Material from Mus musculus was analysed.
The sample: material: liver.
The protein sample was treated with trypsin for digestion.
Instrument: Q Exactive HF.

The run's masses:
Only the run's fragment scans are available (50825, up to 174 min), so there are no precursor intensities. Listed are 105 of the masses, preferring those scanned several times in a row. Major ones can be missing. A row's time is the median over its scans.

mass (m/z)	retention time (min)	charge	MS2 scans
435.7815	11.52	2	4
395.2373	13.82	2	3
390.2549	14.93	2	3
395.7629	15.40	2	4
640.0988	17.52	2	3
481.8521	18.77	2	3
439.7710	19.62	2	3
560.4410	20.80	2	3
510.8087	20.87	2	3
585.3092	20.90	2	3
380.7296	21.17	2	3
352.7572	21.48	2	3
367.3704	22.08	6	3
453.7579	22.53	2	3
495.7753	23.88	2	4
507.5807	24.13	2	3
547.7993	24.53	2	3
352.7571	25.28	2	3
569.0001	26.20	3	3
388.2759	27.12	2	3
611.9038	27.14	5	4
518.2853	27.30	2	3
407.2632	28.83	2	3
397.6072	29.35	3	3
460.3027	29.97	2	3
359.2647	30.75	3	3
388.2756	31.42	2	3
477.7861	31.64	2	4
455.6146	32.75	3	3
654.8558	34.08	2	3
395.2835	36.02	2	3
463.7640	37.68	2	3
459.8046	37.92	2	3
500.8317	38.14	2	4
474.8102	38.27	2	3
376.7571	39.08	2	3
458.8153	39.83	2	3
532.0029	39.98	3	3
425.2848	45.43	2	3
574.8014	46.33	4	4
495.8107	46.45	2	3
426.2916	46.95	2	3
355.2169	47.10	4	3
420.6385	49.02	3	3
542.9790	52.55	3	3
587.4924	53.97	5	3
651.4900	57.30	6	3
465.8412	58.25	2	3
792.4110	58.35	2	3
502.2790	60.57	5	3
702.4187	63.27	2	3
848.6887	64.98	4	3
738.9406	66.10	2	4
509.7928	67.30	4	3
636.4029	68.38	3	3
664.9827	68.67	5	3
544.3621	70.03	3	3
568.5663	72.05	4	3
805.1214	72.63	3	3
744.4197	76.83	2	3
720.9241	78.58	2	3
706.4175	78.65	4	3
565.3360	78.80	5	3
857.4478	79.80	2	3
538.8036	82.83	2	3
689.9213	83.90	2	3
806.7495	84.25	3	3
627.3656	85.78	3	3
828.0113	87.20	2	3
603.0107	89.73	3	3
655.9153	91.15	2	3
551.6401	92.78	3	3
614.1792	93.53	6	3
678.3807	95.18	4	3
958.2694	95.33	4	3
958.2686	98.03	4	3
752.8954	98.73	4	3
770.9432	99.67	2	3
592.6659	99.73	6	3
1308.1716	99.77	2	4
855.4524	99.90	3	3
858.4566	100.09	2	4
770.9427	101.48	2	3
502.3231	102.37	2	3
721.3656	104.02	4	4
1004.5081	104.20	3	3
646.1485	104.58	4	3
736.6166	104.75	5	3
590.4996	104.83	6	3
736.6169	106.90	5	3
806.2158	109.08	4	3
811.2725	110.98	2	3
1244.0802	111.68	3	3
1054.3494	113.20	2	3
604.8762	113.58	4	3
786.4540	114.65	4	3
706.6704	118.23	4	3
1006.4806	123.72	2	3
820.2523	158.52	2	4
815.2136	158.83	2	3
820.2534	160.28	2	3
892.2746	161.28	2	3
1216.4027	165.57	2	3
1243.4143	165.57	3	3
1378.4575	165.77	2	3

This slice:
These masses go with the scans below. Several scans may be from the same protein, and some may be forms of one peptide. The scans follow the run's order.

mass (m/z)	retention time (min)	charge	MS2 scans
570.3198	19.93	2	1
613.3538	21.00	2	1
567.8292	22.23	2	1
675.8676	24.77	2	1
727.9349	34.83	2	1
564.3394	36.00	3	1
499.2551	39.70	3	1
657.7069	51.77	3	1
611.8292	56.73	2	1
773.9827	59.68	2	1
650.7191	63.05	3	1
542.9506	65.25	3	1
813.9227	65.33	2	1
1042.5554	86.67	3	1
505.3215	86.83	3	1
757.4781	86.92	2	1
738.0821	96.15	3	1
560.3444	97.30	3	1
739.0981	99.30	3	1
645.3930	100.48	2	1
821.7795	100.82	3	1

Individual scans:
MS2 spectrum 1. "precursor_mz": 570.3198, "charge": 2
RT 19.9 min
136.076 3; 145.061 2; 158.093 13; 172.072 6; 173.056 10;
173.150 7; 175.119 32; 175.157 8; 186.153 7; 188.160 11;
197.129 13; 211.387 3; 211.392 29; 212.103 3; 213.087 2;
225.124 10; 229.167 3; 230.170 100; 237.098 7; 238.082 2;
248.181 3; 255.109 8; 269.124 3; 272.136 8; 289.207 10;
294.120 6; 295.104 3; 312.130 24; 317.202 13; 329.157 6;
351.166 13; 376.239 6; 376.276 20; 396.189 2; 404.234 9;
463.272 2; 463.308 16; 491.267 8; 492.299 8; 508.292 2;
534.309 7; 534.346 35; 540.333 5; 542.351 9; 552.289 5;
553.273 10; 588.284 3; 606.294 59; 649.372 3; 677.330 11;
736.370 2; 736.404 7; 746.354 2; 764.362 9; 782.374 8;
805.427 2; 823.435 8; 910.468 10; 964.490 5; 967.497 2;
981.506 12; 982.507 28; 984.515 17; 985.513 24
Possible peptides:
#1 [TMT6plex]-SSSDASK[TMT6plex] | 0.99
From: Filamin-B (Flnb, Q80X90)
Fragment assignments: 230.170 (intact tag), 606.294 (b4+), 534.346 (y3+), 376.276 (y1+), 463.308 (y2+), 317.202 (b1+), 677.330 (b5+), 289.207 (a1+), 404.234 (b2+), 764.362 (b6+), 823.435 (y6+), 491.267 (b3+), 736.404 (y5+), 376.239 (a2+), 649.372 (y4+), 588.284 (b4-H2O+), 463.272 (a3+), 736.370 (a6+), 746.354 (b6-H2O+), 805.427 (y6-H2O+)

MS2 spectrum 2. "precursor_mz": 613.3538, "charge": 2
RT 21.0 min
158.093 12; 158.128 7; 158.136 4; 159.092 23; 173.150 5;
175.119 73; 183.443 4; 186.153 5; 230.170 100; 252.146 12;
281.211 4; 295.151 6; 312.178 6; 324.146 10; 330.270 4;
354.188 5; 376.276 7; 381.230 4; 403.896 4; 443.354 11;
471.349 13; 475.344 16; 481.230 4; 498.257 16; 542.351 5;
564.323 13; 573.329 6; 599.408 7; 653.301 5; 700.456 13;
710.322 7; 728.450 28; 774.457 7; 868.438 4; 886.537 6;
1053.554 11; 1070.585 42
Possible peptides:
#1 [TMT6plex]-KIQEWHR | 0.65
#2 K[TMT6plex]IQEWHR | 0.20
From: Carboxylesterase 3A (Ces3a, Q63880) (or a close relative)
Fragment assignments (first sequence): 230.170 (intact tag), 175.119 (y1+), 728.450 (b4+), 159.092 (W immonium), 498.257 (y3+), 700.456 (a4+), 471.349 (b2+), 158.093 (y1-NH3+), 443.354 (a2+), 324.146 (internal WH), 599.408 (b3+), 295.151 (y2-NH3+), 312.178 (y2+), 330.270 (a1+), 481.230 (y3-NH3+), 868.438 (y6+)

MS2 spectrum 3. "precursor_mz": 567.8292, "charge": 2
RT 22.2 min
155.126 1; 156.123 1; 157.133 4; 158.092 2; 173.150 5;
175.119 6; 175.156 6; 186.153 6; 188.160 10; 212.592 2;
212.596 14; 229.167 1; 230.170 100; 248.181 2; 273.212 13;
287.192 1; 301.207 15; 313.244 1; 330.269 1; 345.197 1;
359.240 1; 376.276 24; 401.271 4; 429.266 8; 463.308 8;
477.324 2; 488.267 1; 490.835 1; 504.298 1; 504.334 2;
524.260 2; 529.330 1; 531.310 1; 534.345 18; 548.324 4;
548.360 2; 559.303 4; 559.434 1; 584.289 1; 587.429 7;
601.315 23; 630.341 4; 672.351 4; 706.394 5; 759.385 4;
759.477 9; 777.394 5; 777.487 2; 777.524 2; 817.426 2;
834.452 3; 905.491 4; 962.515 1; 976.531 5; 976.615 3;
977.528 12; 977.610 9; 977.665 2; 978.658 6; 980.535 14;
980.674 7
Possible peptides:
#1 [TMT6plex]-AQGDASK[TMT6plex] | 0.99
From: Filamin-B (Flnb, Q80X90)
Fragment assignments: 230.170 (intact tag), 376.276 (y1+), 601.315 (b4+), 534.345 (y3+), 301.207 (b1+), 273.212 (a1+), 463.308 (y2+), 429.266 (b2+), 706.394 (y5+), 672.351 (b5+), 401.271 (a2+), 759.385 (b6+), 834.452 (y6+), 817.426 (y6-NH3+), 584.289 (b4-NH3+)

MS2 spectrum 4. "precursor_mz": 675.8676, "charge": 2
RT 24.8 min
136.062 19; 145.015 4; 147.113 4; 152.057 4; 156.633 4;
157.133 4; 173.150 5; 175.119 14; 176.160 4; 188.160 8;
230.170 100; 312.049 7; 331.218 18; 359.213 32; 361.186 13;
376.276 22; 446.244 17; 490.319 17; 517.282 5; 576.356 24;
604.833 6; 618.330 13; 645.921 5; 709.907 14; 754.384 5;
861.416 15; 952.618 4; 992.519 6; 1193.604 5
Possible peptides:
#1 [TMT6plex]-ESATQDNK[TMT6plex] | 0.99
From: E3 SUMO-protein ligase RanBP2 (Ranbp2, Q9ERU9)
Fragment assignments: 230.170 (intact tag), 359.213 (b1+), 376.276 (y1+), 331.218 (a1+), 490.319 (y2+), 446.244 (b2+), 861.416 (b6+), 618.330 (b4+), 992.519 (y7+), 517.282 (b3+)

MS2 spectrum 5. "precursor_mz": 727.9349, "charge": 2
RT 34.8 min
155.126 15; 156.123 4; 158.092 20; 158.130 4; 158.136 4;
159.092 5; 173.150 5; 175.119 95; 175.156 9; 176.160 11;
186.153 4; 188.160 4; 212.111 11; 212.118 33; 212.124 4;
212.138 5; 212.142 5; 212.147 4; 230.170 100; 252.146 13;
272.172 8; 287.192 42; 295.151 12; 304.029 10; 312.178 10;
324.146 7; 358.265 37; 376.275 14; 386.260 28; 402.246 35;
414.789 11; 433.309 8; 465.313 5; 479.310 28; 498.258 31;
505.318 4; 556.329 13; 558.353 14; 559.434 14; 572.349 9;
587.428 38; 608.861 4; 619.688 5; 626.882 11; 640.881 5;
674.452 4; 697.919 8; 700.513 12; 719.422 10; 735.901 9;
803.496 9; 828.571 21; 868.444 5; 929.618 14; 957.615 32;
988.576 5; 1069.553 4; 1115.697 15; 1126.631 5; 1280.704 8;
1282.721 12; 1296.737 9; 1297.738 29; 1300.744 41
Possible peptides:
#1 [TMT6plex]-K[TMT6plex]IQEWHR | 0.99
From: Carboxylesterase 3A (Ces3a, Q63880) (or a close relative)
Fragment assignments: 230.170 (intact tag), 175.119 (y1+), 587.428 (b1+), 957.615 (b4+), 498.258 (y3+), 479.310 (b4++), 828.571 (b3+), 158.092 (y1-NH3+), 559.434 (a1+), 929.618 (a4+), 700.513 (b2+), 295.151 (y2-NH3+), 719.422 (prec-NH3++), 312.178 (y2+), 572.349 (b5++), 159.092 (W immonium), 640.881 (b6++), 868.444 (y6+)

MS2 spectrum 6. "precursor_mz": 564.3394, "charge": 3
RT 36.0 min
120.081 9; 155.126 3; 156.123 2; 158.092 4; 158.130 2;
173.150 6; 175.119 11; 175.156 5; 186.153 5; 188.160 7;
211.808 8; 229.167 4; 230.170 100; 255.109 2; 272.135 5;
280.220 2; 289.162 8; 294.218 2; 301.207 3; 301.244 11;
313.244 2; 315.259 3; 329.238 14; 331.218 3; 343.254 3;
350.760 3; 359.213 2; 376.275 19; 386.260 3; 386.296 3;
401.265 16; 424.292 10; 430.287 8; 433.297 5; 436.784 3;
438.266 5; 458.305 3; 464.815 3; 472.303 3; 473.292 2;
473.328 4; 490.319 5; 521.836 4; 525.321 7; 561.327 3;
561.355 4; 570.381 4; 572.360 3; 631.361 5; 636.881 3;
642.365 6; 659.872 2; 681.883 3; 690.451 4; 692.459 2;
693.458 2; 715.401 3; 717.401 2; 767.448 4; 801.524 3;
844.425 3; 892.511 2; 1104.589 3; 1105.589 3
Possible peptides:
#1 [TMT6plex]-VTPDSDK[TMT6plex]NK[TMT6plex] | 0.90
From: Filamin-B (Flnb, Q80X90)
Fragment assignments: 230.170 (intact tag), 376.275 (y1+), 329.238 (b1+), 301.244 (a1+), 424.292 (y3++), 430.287 (b2+), 525.321 (y5++), 642.365 (b4+), 631.361 (y7++), 490.319 (y2+), 844.425 (b6+), 681.883 (y8++), 473.292 (y2-NH3+)

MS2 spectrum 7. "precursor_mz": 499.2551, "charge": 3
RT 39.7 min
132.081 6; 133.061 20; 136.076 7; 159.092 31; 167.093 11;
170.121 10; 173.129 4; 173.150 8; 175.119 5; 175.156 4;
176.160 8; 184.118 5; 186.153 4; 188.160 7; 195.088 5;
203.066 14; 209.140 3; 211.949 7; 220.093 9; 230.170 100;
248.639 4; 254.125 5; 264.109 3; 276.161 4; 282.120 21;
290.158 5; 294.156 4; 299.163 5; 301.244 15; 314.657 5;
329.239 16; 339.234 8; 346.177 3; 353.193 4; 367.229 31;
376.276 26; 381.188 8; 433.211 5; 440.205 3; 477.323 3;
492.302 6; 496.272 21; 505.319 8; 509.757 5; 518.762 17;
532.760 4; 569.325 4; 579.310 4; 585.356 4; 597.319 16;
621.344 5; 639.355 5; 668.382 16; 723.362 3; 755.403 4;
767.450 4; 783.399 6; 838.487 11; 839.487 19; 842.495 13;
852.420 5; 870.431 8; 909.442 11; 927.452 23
Possible peptides:
#1 [TMT6plex]-HETWSGHVISN | 0.99
From: Calcium-regulated heat stable protein 1 (Carhsp1, Q9CR86)
Fragment assignments: 230.170 (intact tag), 367.229 (b1+), 159.092 (W immonium), 927.452 (b6+), 282.120 (internal SGH), 496.272 (b2+), 133.061 (y1+), 597.319 (b3+), 203.066 (y2-NH3+), 909.442 (b6-H2O+), 220.093 (y2+), 870.431 (b5+), 381.188 (internal SGHV), 339.234 (a1+), 783.399 (b4+), 852.420 (b5-H2O+), 184.118 (b1++), 299.163 (b3++), 290.158 (b3-H2O++), 579.310 (b3-H2O+), 532.760 (b7++), 569.325 (a3+), 294.156 (internal GHV), 248.639 (b2++), 755.403 (a4+), 264.109 (internal SGH-H2O)

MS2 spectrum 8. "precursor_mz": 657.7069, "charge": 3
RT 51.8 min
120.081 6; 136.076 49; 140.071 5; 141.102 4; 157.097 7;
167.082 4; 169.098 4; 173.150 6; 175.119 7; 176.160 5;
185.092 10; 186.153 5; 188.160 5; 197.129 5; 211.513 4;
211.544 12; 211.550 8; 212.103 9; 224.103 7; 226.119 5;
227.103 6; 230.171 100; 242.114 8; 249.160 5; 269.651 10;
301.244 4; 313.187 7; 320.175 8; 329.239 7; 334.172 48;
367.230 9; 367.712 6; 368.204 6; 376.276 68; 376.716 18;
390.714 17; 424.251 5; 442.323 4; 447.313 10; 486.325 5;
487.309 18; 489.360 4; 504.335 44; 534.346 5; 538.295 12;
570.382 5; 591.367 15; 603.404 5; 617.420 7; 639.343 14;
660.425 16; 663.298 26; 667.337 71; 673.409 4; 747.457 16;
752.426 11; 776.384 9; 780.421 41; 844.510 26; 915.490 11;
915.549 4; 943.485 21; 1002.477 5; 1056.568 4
Possible peptides:
#1 [TMT6plex]-HGNEIYIAPSGVQK[TMT6plex] | 0.99
From: Methylthioribulose-1-phosphate dehydratase (Apip, Q9WVQ5)
Fragment assignments: 230.171 (intact tag), 667.337 (b4+), 376.276 (y1+), 136.076 (Y immonium), 334.172 (b4++), 504.335 (y2+), 780.421 (b5+), 844.510 (y6+), 943.485 (b6+), 487.309 (y2-NH3+), 390.714 (b5++), 747.457 (y5+), 660.425 (y4+), 639.343 (a4+), 538.295 (b3+), 752.426 (a5+), 915.490 (a6+), 185.092 (internal PS), 269.651 (b3++), 367.230 (b1+), 242.114 (internal PSG), 224.103 (internal PSG-H2O), 157.097 (internal GV), 424.251 (b2+), 486.325 (y2-H2O+), 603.404 (y3+), 1056.568 (b7+), 167.082 (internal PS-H2O), 915.549 (y7+), 141.102 (internal AP-CO), 169.098 (internal AP)

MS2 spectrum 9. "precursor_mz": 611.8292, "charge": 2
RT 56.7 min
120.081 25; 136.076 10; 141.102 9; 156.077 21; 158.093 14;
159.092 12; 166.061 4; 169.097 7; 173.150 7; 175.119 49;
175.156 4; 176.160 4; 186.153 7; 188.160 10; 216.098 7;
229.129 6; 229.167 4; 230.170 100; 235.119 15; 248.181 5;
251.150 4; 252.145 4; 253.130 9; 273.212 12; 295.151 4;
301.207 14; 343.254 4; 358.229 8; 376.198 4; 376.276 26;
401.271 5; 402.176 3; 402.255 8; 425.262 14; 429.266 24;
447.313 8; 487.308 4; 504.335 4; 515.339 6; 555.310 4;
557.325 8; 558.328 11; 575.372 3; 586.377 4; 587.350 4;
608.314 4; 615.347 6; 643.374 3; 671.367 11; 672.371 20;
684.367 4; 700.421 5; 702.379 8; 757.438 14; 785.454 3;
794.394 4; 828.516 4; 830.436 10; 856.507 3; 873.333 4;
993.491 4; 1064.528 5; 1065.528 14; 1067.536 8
Possible peptides:
#1 [TMT6plex]-AQWSQFAR | 0.99
From: Carboxylesterase 3A (Ces3a, Q63880) (or a close relative)
Fragment assignments: 230.170 (intact tag), 175.119 (y1+), 120.081 (F immonium), 429.266 (b2+), 158.093 (y1-NH3+), 301.207 (b1+), 159.092 (W immonium), 273.212 (a1+), 830.436 (b5+), 702.379 (b4+), 615.347 (b3+), 229.129 (y2-NH3+), 401.271 (a2+), 587.350 (a3+), 684.367 (b4-H2O+), 794.394 (y6+), 376.198 (y3-NH3+), 608.314 (y5+), 402.176 (internal QWS)

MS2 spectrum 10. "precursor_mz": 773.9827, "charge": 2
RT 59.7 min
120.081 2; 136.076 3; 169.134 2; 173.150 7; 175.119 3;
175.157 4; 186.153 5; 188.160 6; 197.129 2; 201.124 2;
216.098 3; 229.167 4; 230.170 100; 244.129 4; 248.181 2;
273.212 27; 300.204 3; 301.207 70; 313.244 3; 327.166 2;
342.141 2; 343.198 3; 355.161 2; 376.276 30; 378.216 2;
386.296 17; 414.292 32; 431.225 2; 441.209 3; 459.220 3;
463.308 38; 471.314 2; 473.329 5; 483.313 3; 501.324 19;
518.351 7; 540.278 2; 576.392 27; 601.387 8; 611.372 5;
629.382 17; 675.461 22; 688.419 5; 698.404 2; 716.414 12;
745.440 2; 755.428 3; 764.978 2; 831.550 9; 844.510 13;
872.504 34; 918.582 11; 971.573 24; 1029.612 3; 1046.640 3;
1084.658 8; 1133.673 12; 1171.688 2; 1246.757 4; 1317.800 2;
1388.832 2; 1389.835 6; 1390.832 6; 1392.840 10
Possible peptides:
#1 [TMT6plex]-AISQSGVVISK[TMT6plex] | 0.99
From: Carboxylesterase 3A (Ces3a, Q63880)
Fragment assignments: 230.170 (intact tag), 301.207 (b1+), 463.308 (y2+), 872.504 (b7+), 414.292 (b2+), 376.276 (y1+), 273.212 (a1+), 576.392 (y3+), 971.573 (b8+), 675.461 (y4+), 501.324 (b3+), 386.296 (a2+), 629.382 (b4+), 844.510 (a7+), 1133.673 (y9+), 716.414 (b5+), 918.582 (y7+), 831.550 (y6+), 601.387 (a4+), 1084.658 (b9+), 611.372 (b4-H2O+), 473.329 (a3+), 688.419 (a5+), 244.129 (internal SGV), 1246.757 (y10+), 343.198 (internal SGVV), 216.098 (internal SQ), 483.313 (b3-H2O+), 755.428 (b6-H2O+), 1029.612 (y8-NH3+), 1046.640 (y8+), 764.978 (prec-H2O++), 1171.688 (b10+), 698.404 (b5-H2O+), 201.124 (internal IS)

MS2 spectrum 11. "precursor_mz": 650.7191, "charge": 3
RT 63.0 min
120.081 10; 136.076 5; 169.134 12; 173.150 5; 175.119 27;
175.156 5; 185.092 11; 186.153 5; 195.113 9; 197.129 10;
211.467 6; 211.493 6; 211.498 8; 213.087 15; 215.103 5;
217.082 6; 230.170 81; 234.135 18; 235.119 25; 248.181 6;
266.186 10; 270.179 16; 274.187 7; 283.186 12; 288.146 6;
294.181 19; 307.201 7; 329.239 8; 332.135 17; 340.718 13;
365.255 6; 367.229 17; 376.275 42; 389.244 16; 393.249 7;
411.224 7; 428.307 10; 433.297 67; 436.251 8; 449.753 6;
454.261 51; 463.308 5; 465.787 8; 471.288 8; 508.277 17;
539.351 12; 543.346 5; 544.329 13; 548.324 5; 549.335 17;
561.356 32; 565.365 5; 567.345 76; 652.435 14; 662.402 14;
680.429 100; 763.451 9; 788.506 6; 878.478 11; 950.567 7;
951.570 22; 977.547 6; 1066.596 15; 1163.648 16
Possible peptides:
#1 [TMT6plex]-HSLLPPVVDTTQGK[TMT6plex] | 0.99
From: Carboxylesterase 1C (Ces1c, P23953)
Fragment assignments: 680.429 (b4+), 230.170 (intact tag), 567.345 (b3+), 433.297 (y2+), 454.261 (b2+), 376.275 (y1+), 561.356 (y3+), 294.181 (internal PPV), 367.229 (b1+), 549.335 (b3-H2O+), 508.277 (internal PPVVD), 389.244 (b5++), 662.402 (y4+), 652.435 (a4+), 544.329 (y3-NH3+), 340.718 (b4++), 169.134 (internal PV-CO), 539.351 (a3+), 878.478 (y6+), 197.129 (internal PV), 763.451 (y5+), 195.113 (internal PP), 436.251 (b2-H2O+), 393.249 (internal PPVV), 411.224 (internal PVVD), 977.547 (y7+), 217.082 (internal DT), 543.346 (y3-H2O+), 215.103 (internal VD)

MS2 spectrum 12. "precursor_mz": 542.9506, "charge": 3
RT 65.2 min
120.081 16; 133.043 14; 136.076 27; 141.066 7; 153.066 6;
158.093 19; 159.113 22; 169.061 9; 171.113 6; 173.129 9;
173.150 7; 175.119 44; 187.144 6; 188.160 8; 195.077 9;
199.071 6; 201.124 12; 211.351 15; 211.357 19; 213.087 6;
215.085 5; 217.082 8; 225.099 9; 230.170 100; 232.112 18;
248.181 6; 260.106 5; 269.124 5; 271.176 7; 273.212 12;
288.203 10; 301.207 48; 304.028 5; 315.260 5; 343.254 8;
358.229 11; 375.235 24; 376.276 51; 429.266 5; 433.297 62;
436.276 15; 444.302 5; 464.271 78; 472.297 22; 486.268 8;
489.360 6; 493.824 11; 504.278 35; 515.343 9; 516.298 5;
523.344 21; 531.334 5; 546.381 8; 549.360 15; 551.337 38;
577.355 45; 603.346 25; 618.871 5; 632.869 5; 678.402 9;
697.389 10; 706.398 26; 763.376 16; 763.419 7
Possible peptides:
#1 [TMT6plex]-AYLEGTC[Carbamidomethyl]VESLR | 0.99
From: a variant or close relative of H-2 class I histocompatibility antigen, D-K alpha chain (H2-D1, P14426)
Fragment assignments: 230.170 (intact tag), 464.271 (b2+), 301.207 (b1+), 577.355 (b3+), 175.119 (y1+), 504.278 (y4+), 136.076 (Y immonium), 706.398 (b4+), 603.346 (y5+), 375.235 (y3+), 158.093 (y1-NH3+), 232.112 (internal C[Carbamidomethyl]V-CO), 763.376 (y6+), 436.276 (a2+), 549.360 (a3+), 133.043 (C(cam) immonium), 273.212 (a1+), 201.124 (internal SL), 288.203 (y2+), 173.129 (internal SL-CO), 678.402 (a4+), 217.082 (internal ES), 486.268 (y4-H2O+), 763.419 (b5+), 271.176 (y2-NH3+), 199.071 (internal ES-H2O), 260.106 (internal C[Carbamidomethyl]V)

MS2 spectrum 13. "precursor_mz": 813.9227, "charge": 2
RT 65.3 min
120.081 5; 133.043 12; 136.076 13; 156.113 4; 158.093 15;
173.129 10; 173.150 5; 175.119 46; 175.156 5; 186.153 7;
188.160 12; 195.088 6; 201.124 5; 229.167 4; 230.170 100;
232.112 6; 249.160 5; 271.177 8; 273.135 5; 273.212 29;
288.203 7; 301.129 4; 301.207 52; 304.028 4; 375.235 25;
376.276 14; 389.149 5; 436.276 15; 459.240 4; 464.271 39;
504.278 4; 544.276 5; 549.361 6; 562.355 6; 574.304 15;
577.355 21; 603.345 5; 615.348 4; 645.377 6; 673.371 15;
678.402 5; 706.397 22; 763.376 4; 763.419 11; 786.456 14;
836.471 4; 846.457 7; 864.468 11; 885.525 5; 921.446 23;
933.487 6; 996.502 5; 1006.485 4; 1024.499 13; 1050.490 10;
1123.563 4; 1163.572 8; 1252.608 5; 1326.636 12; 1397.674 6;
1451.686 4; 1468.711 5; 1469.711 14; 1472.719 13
Same neutral mass as scan 12, at another charge and at about the same time. The peaks in common include scan 12's b4+, b5+, y1+, y2+, y3+, y4+, y5+ and y6+.
Possible peptides:
#1 [TMT6plex]-AYLEGTC[Carbamidomethyl]VESLR | 0.99
From: a variant or close relative of H-2 class I histocompatibility antigen, D-K alpha chain (H2-D1, P14426)
Fragment assignments: 230.170 (intact tag), 301.207 (b1+), 175.119 (y1+), 464.271 (b2+), 273.212 (a1+), 375.235 (y3+), 921.446 (y8+), 706.397 (b4+), 577.355 (b3+), 436.276 (a2+), 158.093 (y1-NH3+), 1024.499 (b7+), 136.076 (Y immonium), 1326.636 (y11+), 133.043 (C(cam) immonium), 864.468 (b6+), 763.419 (b5+), 1050.490 (y9+), 173.129 (internal SL-CO), 271.177 (y2-NH3+), 1163.572 (y10+), 288.203 (y2+), 846.457 (b6-H2O+), 549.361 (a3+), 1252.608 (b9+), 996.502 (a7+), 678.402 (a4+), 201.124 (internal SL), 389.149 (internal C[Carbamidomethyl]VE), 603.345 (y5+), 836.471 (a6+), 1123.563 (b8+), 763.376 (y6+), 1006.485 (b7-H2O+), 504.278 (y4+)
Probably co-isolated: [TMT6plex]-AGESVLVHGASGGVGLATC[Carbamidomethyl]QIAR (3+), giving 574.304 (b4+), 673.371 (b5+), 786.456 (b6+), 885.525 (b7+)

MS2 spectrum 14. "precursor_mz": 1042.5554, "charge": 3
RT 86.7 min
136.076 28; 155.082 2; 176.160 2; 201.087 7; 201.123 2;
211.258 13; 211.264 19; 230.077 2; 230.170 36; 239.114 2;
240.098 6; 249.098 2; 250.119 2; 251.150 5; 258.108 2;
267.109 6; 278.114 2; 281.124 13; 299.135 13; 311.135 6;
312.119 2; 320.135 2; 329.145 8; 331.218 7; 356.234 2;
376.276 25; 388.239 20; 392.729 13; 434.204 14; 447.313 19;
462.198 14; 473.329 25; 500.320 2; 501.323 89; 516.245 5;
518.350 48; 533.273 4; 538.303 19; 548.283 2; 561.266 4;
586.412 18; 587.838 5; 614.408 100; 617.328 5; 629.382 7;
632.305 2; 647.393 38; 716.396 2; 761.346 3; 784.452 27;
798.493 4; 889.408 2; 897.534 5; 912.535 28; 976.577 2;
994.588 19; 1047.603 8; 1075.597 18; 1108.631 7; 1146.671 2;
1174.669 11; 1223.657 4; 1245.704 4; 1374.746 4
Possible peptides:
#1 [TMT6plex]-TGLIPSNYVAEQAESIDNPLHEAAK[TMT6plex] | 0.99
From: Osteoclast-stimulating factor 1 (Ostf1, Q62422)
Fragment assignments: 614.408 (b4+), 501.323 (b3+), 518.350 (y3+), 647.393 (y4+), 230.170 (intact tag), 912.535 (b7+), 136.076 (Y immonium), 784.452 (y5+), 376.276 (y1+), 473.329 (a3+), 388.239 (b2+), 447.313 (y2+), 994.588 (y7+), 1075.597 (b8+), 586.412 (a4+), 462.198 (internal PSNY), 392.729 (y5++), 281.124 (internal PSN-H2O), 299.135 (internal PSN), 1174.669 (b9+), 329.145 (internal AEQ), 1047.603 (a8+), 201.087 (internal AE), 629.382 (y4-H2O+), 1108.631 (y8+), 331.218 (b1+), 311.135 (internal AEQ-H2O), 267.109 (internal HE), 240.098 (internal EQ-H2O), 251.150 (internal LH), 897.534 (y6+), 561.266 (internal PSNYV), 1223.657 (y9+), 798.493 (b6+), 1245.704 (b10+), 1374.746 (b11+), 250.119 (internal NY-CO), 249.098 (internal HE-H2O), 976.577 (y7-H2O+), 201.123 (internal SI), 239.114 (internal HE-CO), 278.114 (internal NY), 1146.671 (a9+), 632.305 (internal PSNYVA), 548.283 (internal PLHEA), 258.108 (internal EQ), 230.077 (internal DN)

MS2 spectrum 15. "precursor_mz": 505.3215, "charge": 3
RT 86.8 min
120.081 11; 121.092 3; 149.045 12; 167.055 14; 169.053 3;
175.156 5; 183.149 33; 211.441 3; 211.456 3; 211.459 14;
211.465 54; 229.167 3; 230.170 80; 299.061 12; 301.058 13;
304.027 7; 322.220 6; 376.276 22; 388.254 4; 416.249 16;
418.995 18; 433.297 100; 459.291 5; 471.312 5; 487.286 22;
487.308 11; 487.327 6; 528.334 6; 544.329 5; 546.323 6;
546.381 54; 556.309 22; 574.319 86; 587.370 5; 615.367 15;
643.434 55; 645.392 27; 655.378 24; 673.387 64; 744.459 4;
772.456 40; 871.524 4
Possible peptides:
#1 [TMT6plex]-WASVVVPLGK[TMT6plex] | 0.99
From: H-2 class I histocompatibility antigen, D-K alpha chain (H2-D1, P14426) (or a close relative)
Fragment assignments: 433.297 (y2+), 574.319 (b3+), 230.170 (intact tag), 673.387 (b4+), 643.434 (y4+), 546.381 (y3+), 772.456 (b5+), 645.392 (a4+), 655.378 (b4-H2O+), 556.309 (b3-H2O+), 487.286 (b2+), 376.276 (y1+), 416.249 (b1+), 546.323 (a3+), 322.220 (y4++), 459.291 (a2+), 871.524 (b6+), 388.254 (a1+), 744.459 (a5+)

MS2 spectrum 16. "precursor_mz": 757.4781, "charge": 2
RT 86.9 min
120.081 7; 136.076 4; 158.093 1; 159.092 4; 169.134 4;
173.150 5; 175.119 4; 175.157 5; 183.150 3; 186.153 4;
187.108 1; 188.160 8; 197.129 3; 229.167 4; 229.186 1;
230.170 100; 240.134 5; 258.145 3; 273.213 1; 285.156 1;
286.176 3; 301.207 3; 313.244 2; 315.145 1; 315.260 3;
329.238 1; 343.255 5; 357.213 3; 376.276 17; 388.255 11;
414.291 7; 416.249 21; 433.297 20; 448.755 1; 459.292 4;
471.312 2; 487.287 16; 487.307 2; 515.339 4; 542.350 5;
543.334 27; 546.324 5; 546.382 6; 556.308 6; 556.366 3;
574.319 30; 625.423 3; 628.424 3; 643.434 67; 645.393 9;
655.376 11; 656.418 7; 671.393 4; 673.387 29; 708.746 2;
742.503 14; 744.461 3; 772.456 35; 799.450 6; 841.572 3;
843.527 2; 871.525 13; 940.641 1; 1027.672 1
Same neutral mass as scan 15, at another charge and at about the same time. The peaks in common include that scan's b3+, b4+, b5+, b6+, y1+, y2+, y3+ and y4+.
Possible peptides:
#1 [TMT6plex]-WASVVVPLGK[TMT6plex] | 0.99
From: H-2 class I histocompatibility antigen, D-K alpha chain (H2-D1, P14426) (or a close relative)
Fragment assignments: 230.170 (intact tag), 643.434 (y4+), 772.456 (b5+), 574.319 (b3+), 673.387 (b4+), 416.249 (b1+), 433.297 (y2+), 376.276 (y1+), 487.287 (b2+), 742.503 (y5+), 871.525 (b6+), 655.376 (b4-H2O+), 388.255 (a1+), 645.393 (a4+), 556.308 (b3-H2O+), 546.382 (y3+), 546.324 (a3+), 240.134 (internal ASV-H2O), 159.092 (W immonium), 459.292 (a2+), 169.134 (internal VP-CO), 841.572 (y6+), 197.129 (internal VP), 357.213 (internal ASVV), 744.461 (a5+), 286.176 (internal SVV), 625.423 (y4-H2O+), 258.145 (internal ASV), 843.527 (a6+), 1027.672 (y8+), 187.108 (internal SV), 940.641 (y7+)

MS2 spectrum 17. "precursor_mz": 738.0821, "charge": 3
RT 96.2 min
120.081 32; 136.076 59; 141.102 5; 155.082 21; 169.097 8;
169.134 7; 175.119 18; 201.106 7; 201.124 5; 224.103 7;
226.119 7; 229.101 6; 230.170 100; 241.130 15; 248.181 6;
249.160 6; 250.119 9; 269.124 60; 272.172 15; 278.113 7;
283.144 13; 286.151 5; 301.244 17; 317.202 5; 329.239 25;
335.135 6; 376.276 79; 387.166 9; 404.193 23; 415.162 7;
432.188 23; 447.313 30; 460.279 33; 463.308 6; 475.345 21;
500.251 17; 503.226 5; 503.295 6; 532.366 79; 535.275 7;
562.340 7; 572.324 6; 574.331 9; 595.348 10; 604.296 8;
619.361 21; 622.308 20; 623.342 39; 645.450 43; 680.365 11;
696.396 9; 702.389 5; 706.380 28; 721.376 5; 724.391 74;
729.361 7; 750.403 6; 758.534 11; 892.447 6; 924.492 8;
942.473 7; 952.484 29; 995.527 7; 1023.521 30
Possible peptides:
#1 [TMT6plex]-VMYTPMAPGNYLIGVK[TMT6plex] | 0.99
From: Filamin-B (Flnb, Q80X90)
Fragment assignments: 230.170 (intact tag), 376.276 (y1+), 532.366 (y3+), 724.391 (b4+), 269.124 (internal PGN), 136.076 (Y immonium), 645.450 (y4+), 623.342 (b3+), 460.279 (b2+), 1023.521 (b7+), 952.484 (b6+), 706.380 (b4-H2O+), 329.239 (b1+), 432.188 (internal PGNY), 155.082 (internal PG), 475.345 (y2+), 301.244 (a1+), 758.534 (y5+), 595.348 (a3+), 696.396 (y11++), 250.119 (internal NY-CO), 924.492 (a6+), 169.097 (internal AP), 278.113 (internal NY), 201.106 (internal PM-CO), 995.527 (a7+), 226.119 (internal APG), 229.101 (internal PM), 335.135 (internal GNY), 141.102 (internal AP-CO)
Probably co-isolated: [TMT6plex]-SSMSVTSLEDELQASIQR (3+), giving 175.119 (y1+), 503.295 (y4+), 535.275 (b3+), 574.331 (y5+), 622.308 (b4+), 702.389 (y6+), 721.376 (b5+)

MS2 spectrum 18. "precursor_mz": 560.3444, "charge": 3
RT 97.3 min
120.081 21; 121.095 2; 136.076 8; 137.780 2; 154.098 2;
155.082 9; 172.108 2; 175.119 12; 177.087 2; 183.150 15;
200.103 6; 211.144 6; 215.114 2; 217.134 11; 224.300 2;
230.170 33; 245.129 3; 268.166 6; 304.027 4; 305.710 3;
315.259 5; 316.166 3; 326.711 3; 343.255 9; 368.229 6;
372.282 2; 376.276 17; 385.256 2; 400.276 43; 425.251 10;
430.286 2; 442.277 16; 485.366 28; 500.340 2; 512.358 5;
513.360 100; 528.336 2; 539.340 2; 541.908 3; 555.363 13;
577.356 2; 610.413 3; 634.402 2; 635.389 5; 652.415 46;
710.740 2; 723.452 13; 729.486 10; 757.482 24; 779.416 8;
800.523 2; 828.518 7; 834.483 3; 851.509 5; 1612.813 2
Possible peptides:
#1 [TMT6plex]-LGIPFAQAPLGPLR | 0.99
From: Carboxylesterase 3A (Ces3a, Q63880)
Fragment assignments: 513.360 (b3+), 652.415 (y6+), 400.276 (b2+), 230.170 (intact tag), 485.366 (a3+), 757.482 (b5+), 120.081 (F immonium), 442.277 (y4+), 183.150 (internal IP-CO), 555.363 (y5+), 723.452 (y7+), 175.119 (y1+), 217.134 (internal PF-CO), 425.251 (y4-NH3+), 729.486 (a5+), 343.255 (b1+), 155.082 (internal GP), 828.518 (b6+), 268.166 (internal GIP), 200.103 (internal AQ), 211.144 (internal IP), 368.229 (y3-NH3+), 851.509 (y8+), 635.389 (y6-NH3+), 315.259 (a1+), 245.129 (internal PF), 610.413 (b4+), 834.483 (y8-NH3+), 316.166 (internal PFA), 326.711 (y6++), 172.108 (internal AQ-CO), 800.523 (a6+), 385.256 (y3+), 372.282 (a2+)

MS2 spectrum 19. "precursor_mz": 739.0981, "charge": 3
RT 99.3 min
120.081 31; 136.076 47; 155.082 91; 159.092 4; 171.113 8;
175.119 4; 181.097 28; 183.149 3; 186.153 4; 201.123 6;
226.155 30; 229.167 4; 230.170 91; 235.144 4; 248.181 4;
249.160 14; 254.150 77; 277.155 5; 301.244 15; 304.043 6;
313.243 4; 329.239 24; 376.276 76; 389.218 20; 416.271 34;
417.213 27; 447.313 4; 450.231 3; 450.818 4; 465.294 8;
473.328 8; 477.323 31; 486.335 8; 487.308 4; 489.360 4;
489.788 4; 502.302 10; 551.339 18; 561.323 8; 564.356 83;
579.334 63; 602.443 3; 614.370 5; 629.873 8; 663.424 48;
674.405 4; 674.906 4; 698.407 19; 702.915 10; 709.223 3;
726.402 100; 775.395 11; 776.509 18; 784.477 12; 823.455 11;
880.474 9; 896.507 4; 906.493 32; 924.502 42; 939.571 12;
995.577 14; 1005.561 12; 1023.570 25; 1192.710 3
Possible peptides:
#1 [TMT6plex]-VSYFPTVPGVYIVSTK[TMT6plex] | 0.99
From: Filamin-B (Flnb, Q80X90)
Fragment assignments: 726.402 (b4+), 230.170 (intact tag), 155.082 (internal PG), 564.356 (y3+), 254.150 (internal VPG), 376.276 (y1+), 579.334 (b3+), 663.424 (y4+), 136.076 (Y immonium), 924.502 (b6+), 416.271 (b2+), 906.493 (b6-H2O+), 120.081 (F immonium), 477.323 (y2+), 417.213 (internal PGVY), 1023.570 (b7+), 329.239 (b1+), 698.407 (a4+), 776.509 (y5+), 551.339 (a3+), 301.244 (a1+), 995.577 (a7+), 249.160 (internal YI-CO), 939.571 (y6+), 1005.561 (b7-H2O+), 823.455 (b5+), 561.323 (b3-H2O+), 201.123 (internal TV), 277.155 (internal YI), 896.507 (a6+), 1192.710 (y9+)

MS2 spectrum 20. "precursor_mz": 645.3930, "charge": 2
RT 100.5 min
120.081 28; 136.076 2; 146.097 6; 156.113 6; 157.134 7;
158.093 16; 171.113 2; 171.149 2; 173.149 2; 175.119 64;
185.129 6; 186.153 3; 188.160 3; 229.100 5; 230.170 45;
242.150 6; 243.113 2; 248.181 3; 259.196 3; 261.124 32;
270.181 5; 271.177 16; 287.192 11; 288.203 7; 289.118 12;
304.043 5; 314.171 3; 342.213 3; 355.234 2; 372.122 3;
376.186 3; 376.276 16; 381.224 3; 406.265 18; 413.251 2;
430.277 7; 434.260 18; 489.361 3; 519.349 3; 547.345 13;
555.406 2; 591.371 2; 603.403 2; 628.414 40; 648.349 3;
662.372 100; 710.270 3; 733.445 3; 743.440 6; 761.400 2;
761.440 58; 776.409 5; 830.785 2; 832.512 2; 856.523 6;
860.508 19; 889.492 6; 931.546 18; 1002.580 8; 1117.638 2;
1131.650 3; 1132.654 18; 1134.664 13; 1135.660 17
Possible peptides:
#1 [TMT6plex]-GFLDVVAALR | 0.99
From: Carboxylesterase 3A (Ces3a, Q63880) (or a close relative)
Fragment assignments: 662.372 (b4+), 175.119 (y1+), 761.440 (b5+), 230.170 (intact tag), 628.414 (y6+), 120.081 (F immonium), 860.508 (b6+), 406.265 (a2+), 931.546 (b7+), 434.260 (b2+), 271.177 (y2-NH3+), 158.093 (y1-NH3+), 547.345 (b3+), 287.192 (b1+), 1002.580 (b8+), 430.277 (y4+), 157.134 (internal AL-CO), 288.203 (y2+), 185.129 (internal AL), 242.150 (internal VAA), 743.440 (y7+), 856.523 (y8+), 270.181 (internal VVA), 342.213 (y3-NH3+), 376.186 (internal FLD), 733.445 (a5+), 259.196 (a1+), 314.171 (internal DVV), 519.349 (a3+), 832.512 (a6+), 413.251 (y4-NH3+), 355.234 (internal VAAL), 171.113 (internal VA)

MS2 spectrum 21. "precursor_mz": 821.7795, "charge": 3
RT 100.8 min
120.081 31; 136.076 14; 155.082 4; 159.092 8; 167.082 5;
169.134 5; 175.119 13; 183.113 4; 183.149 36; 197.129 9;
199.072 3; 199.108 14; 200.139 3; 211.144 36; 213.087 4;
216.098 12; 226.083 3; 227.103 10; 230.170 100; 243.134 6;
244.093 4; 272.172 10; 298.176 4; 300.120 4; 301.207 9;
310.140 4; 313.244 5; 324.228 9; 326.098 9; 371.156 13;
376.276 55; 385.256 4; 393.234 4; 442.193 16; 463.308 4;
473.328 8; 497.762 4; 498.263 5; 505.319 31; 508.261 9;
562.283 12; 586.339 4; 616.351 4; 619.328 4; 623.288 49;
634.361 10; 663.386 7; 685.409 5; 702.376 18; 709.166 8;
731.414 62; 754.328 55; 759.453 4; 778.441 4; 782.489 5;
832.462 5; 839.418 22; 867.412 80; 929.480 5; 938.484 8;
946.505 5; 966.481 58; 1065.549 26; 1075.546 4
Possible peptides:
#1 [TMT6plex]-YDDMLVVPIIENTPEEK[TMT6plex] | 0.90
From: Methylthioribulose-1-phosphate dehydratase (Apip, Q9WVQ5)
Fragment assignments: 230.170 (intact tag), 867.412 (b5+), 731.414 (y4+), 966.481 (b6+), 376.276 (y1+), 754.328 (b4+), 623.288 (b3+), 211.144 (internal PI), 183.149 (internal PI-CO), 505.319 (y2+), 1065.549 (b7+), 839.418 (a5+), 442.193 (internal ENTP), 199.108 (internal TP), 136.076 (Y immonium), 216.098 (internal NT), 634.361 (y3+), 227.103 (internal PE), 197.129 (internal VP), 508.261 (b2+), 324.228 (internal PII), 938.484 (a6+), 243.134 (internal IE), 169.134 (internal VP-CO), 946.505 (y6+), 832.462 (y5+), 929.480 (y6-NH3+), 244.093 (internal EN), 616.351 (y3-H2O+), 393.234 (b1+), 1075.546 (y7+), 226.083 (internal EN-H2O)

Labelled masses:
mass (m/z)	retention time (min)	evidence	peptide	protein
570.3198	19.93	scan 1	[TMT6plex]-SSSDASK[TMT6plex]	Flnb
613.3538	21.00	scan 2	[TMT6plex]-KIQEWHR (site uncertain)	Ces3a (or a close relative)
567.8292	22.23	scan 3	[TMT6plex]-AQGDASK[TMT6plex]	Flnb
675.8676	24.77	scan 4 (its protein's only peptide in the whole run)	[TMT6plex]-ESATQDNK[TMT6plex]	Ranbp2 (rests on one peptide)
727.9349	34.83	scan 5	[TMT6plex]-K[TMT6plex]IQEWHR	Ces3a (or a close relative)
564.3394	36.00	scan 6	[TMT6plex]-VTPDSDK[TMT6plex]NK[TMT6plex]	Flnb
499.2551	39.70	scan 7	[TMT6plex]-HETWSGHVISN	Carhsp1
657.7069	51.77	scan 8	[TMT6plex]-HGNEIYIAPSGVQK[TMT6plex]	Apip
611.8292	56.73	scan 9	[TMT6plex]-AQWSQFAR	Ces3a (or a close relative)
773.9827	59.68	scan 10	[TMT6plex]-AISQSGVVISK[TMT6plex]	Ces3a
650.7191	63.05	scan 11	[TMT6plex]-HSLLPPVVDTTQGK[TMT6plex]	Ces1c
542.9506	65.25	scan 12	[TMT6plex]-AYLEGTC[Carbamidomethyl]VESLR	a variant or close relative of H2-D1
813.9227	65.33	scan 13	[TMT6plex]-AYLEGTC[Carbamidomethyl]VESLR	a variant or close relative of H2-D1
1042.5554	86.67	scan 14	[TMT6plex]-TGLIPSNYVAEQAESIDNPLHEAAK[TMT6plex]	Ostf1
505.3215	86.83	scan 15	[TMT6plex]-WASVVVPLGK[TMT6plex]	H2-D1 (or a close relative)
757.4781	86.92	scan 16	[TMT6plex]-WASVVVPLGK[TMT6plex]	H2-D1 (or a close relative)
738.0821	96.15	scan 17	[TMT6plex]-VMYTPMAPGNYLIGVK[TMT6plex]	Flnb
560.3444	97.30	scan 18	[TMT6plex]-LGIPFAQAPLGPLR	Ces3a
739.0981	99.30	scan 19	[TMT6plex]-VSYFPTVPGVYIVSTK[TMT6plex]	Flnb
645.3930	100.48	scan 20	[TMT6plex]-GFLDVVAALR	Ces3a (or a close relative)
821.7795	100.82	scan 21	[TMT6plex]-YDDMLVVPIIENTPEEK[TMT6plex]	Apip

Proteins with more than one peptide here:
- Scans 1, 3, 6, 17 and 19: 5 peptides of Filamin-B (Flnb, Q80X90). These scans cover residues 305-313, 350-356, 2059-2074, 2440-2455 and 2508-2514 of its 2602 residues.
- Scans 2, 5, 9, 10, 18 and 20: 5 peptides of Carboxylesterase 3A (Ces3a, Q63880). These scans cover residues 64-77, 201-210, 254-264, 498-505 and 554-560 of its 571 residues. 3 of the peptides could also come from a close relative.
- Scans 8 and 21: 2 peptides of Methylthioribulose-1-phosphate dehydratase (Apip, Q9WVQ5). These scans cover residues 51-64 and 154-170 of its 241 residues.
- Scans 12, 13, 15 and 16: 2 peptides of H-2 class I histocompatibility antigen, D-K alpha chain (H2-D1, P14426) or of its close relatives.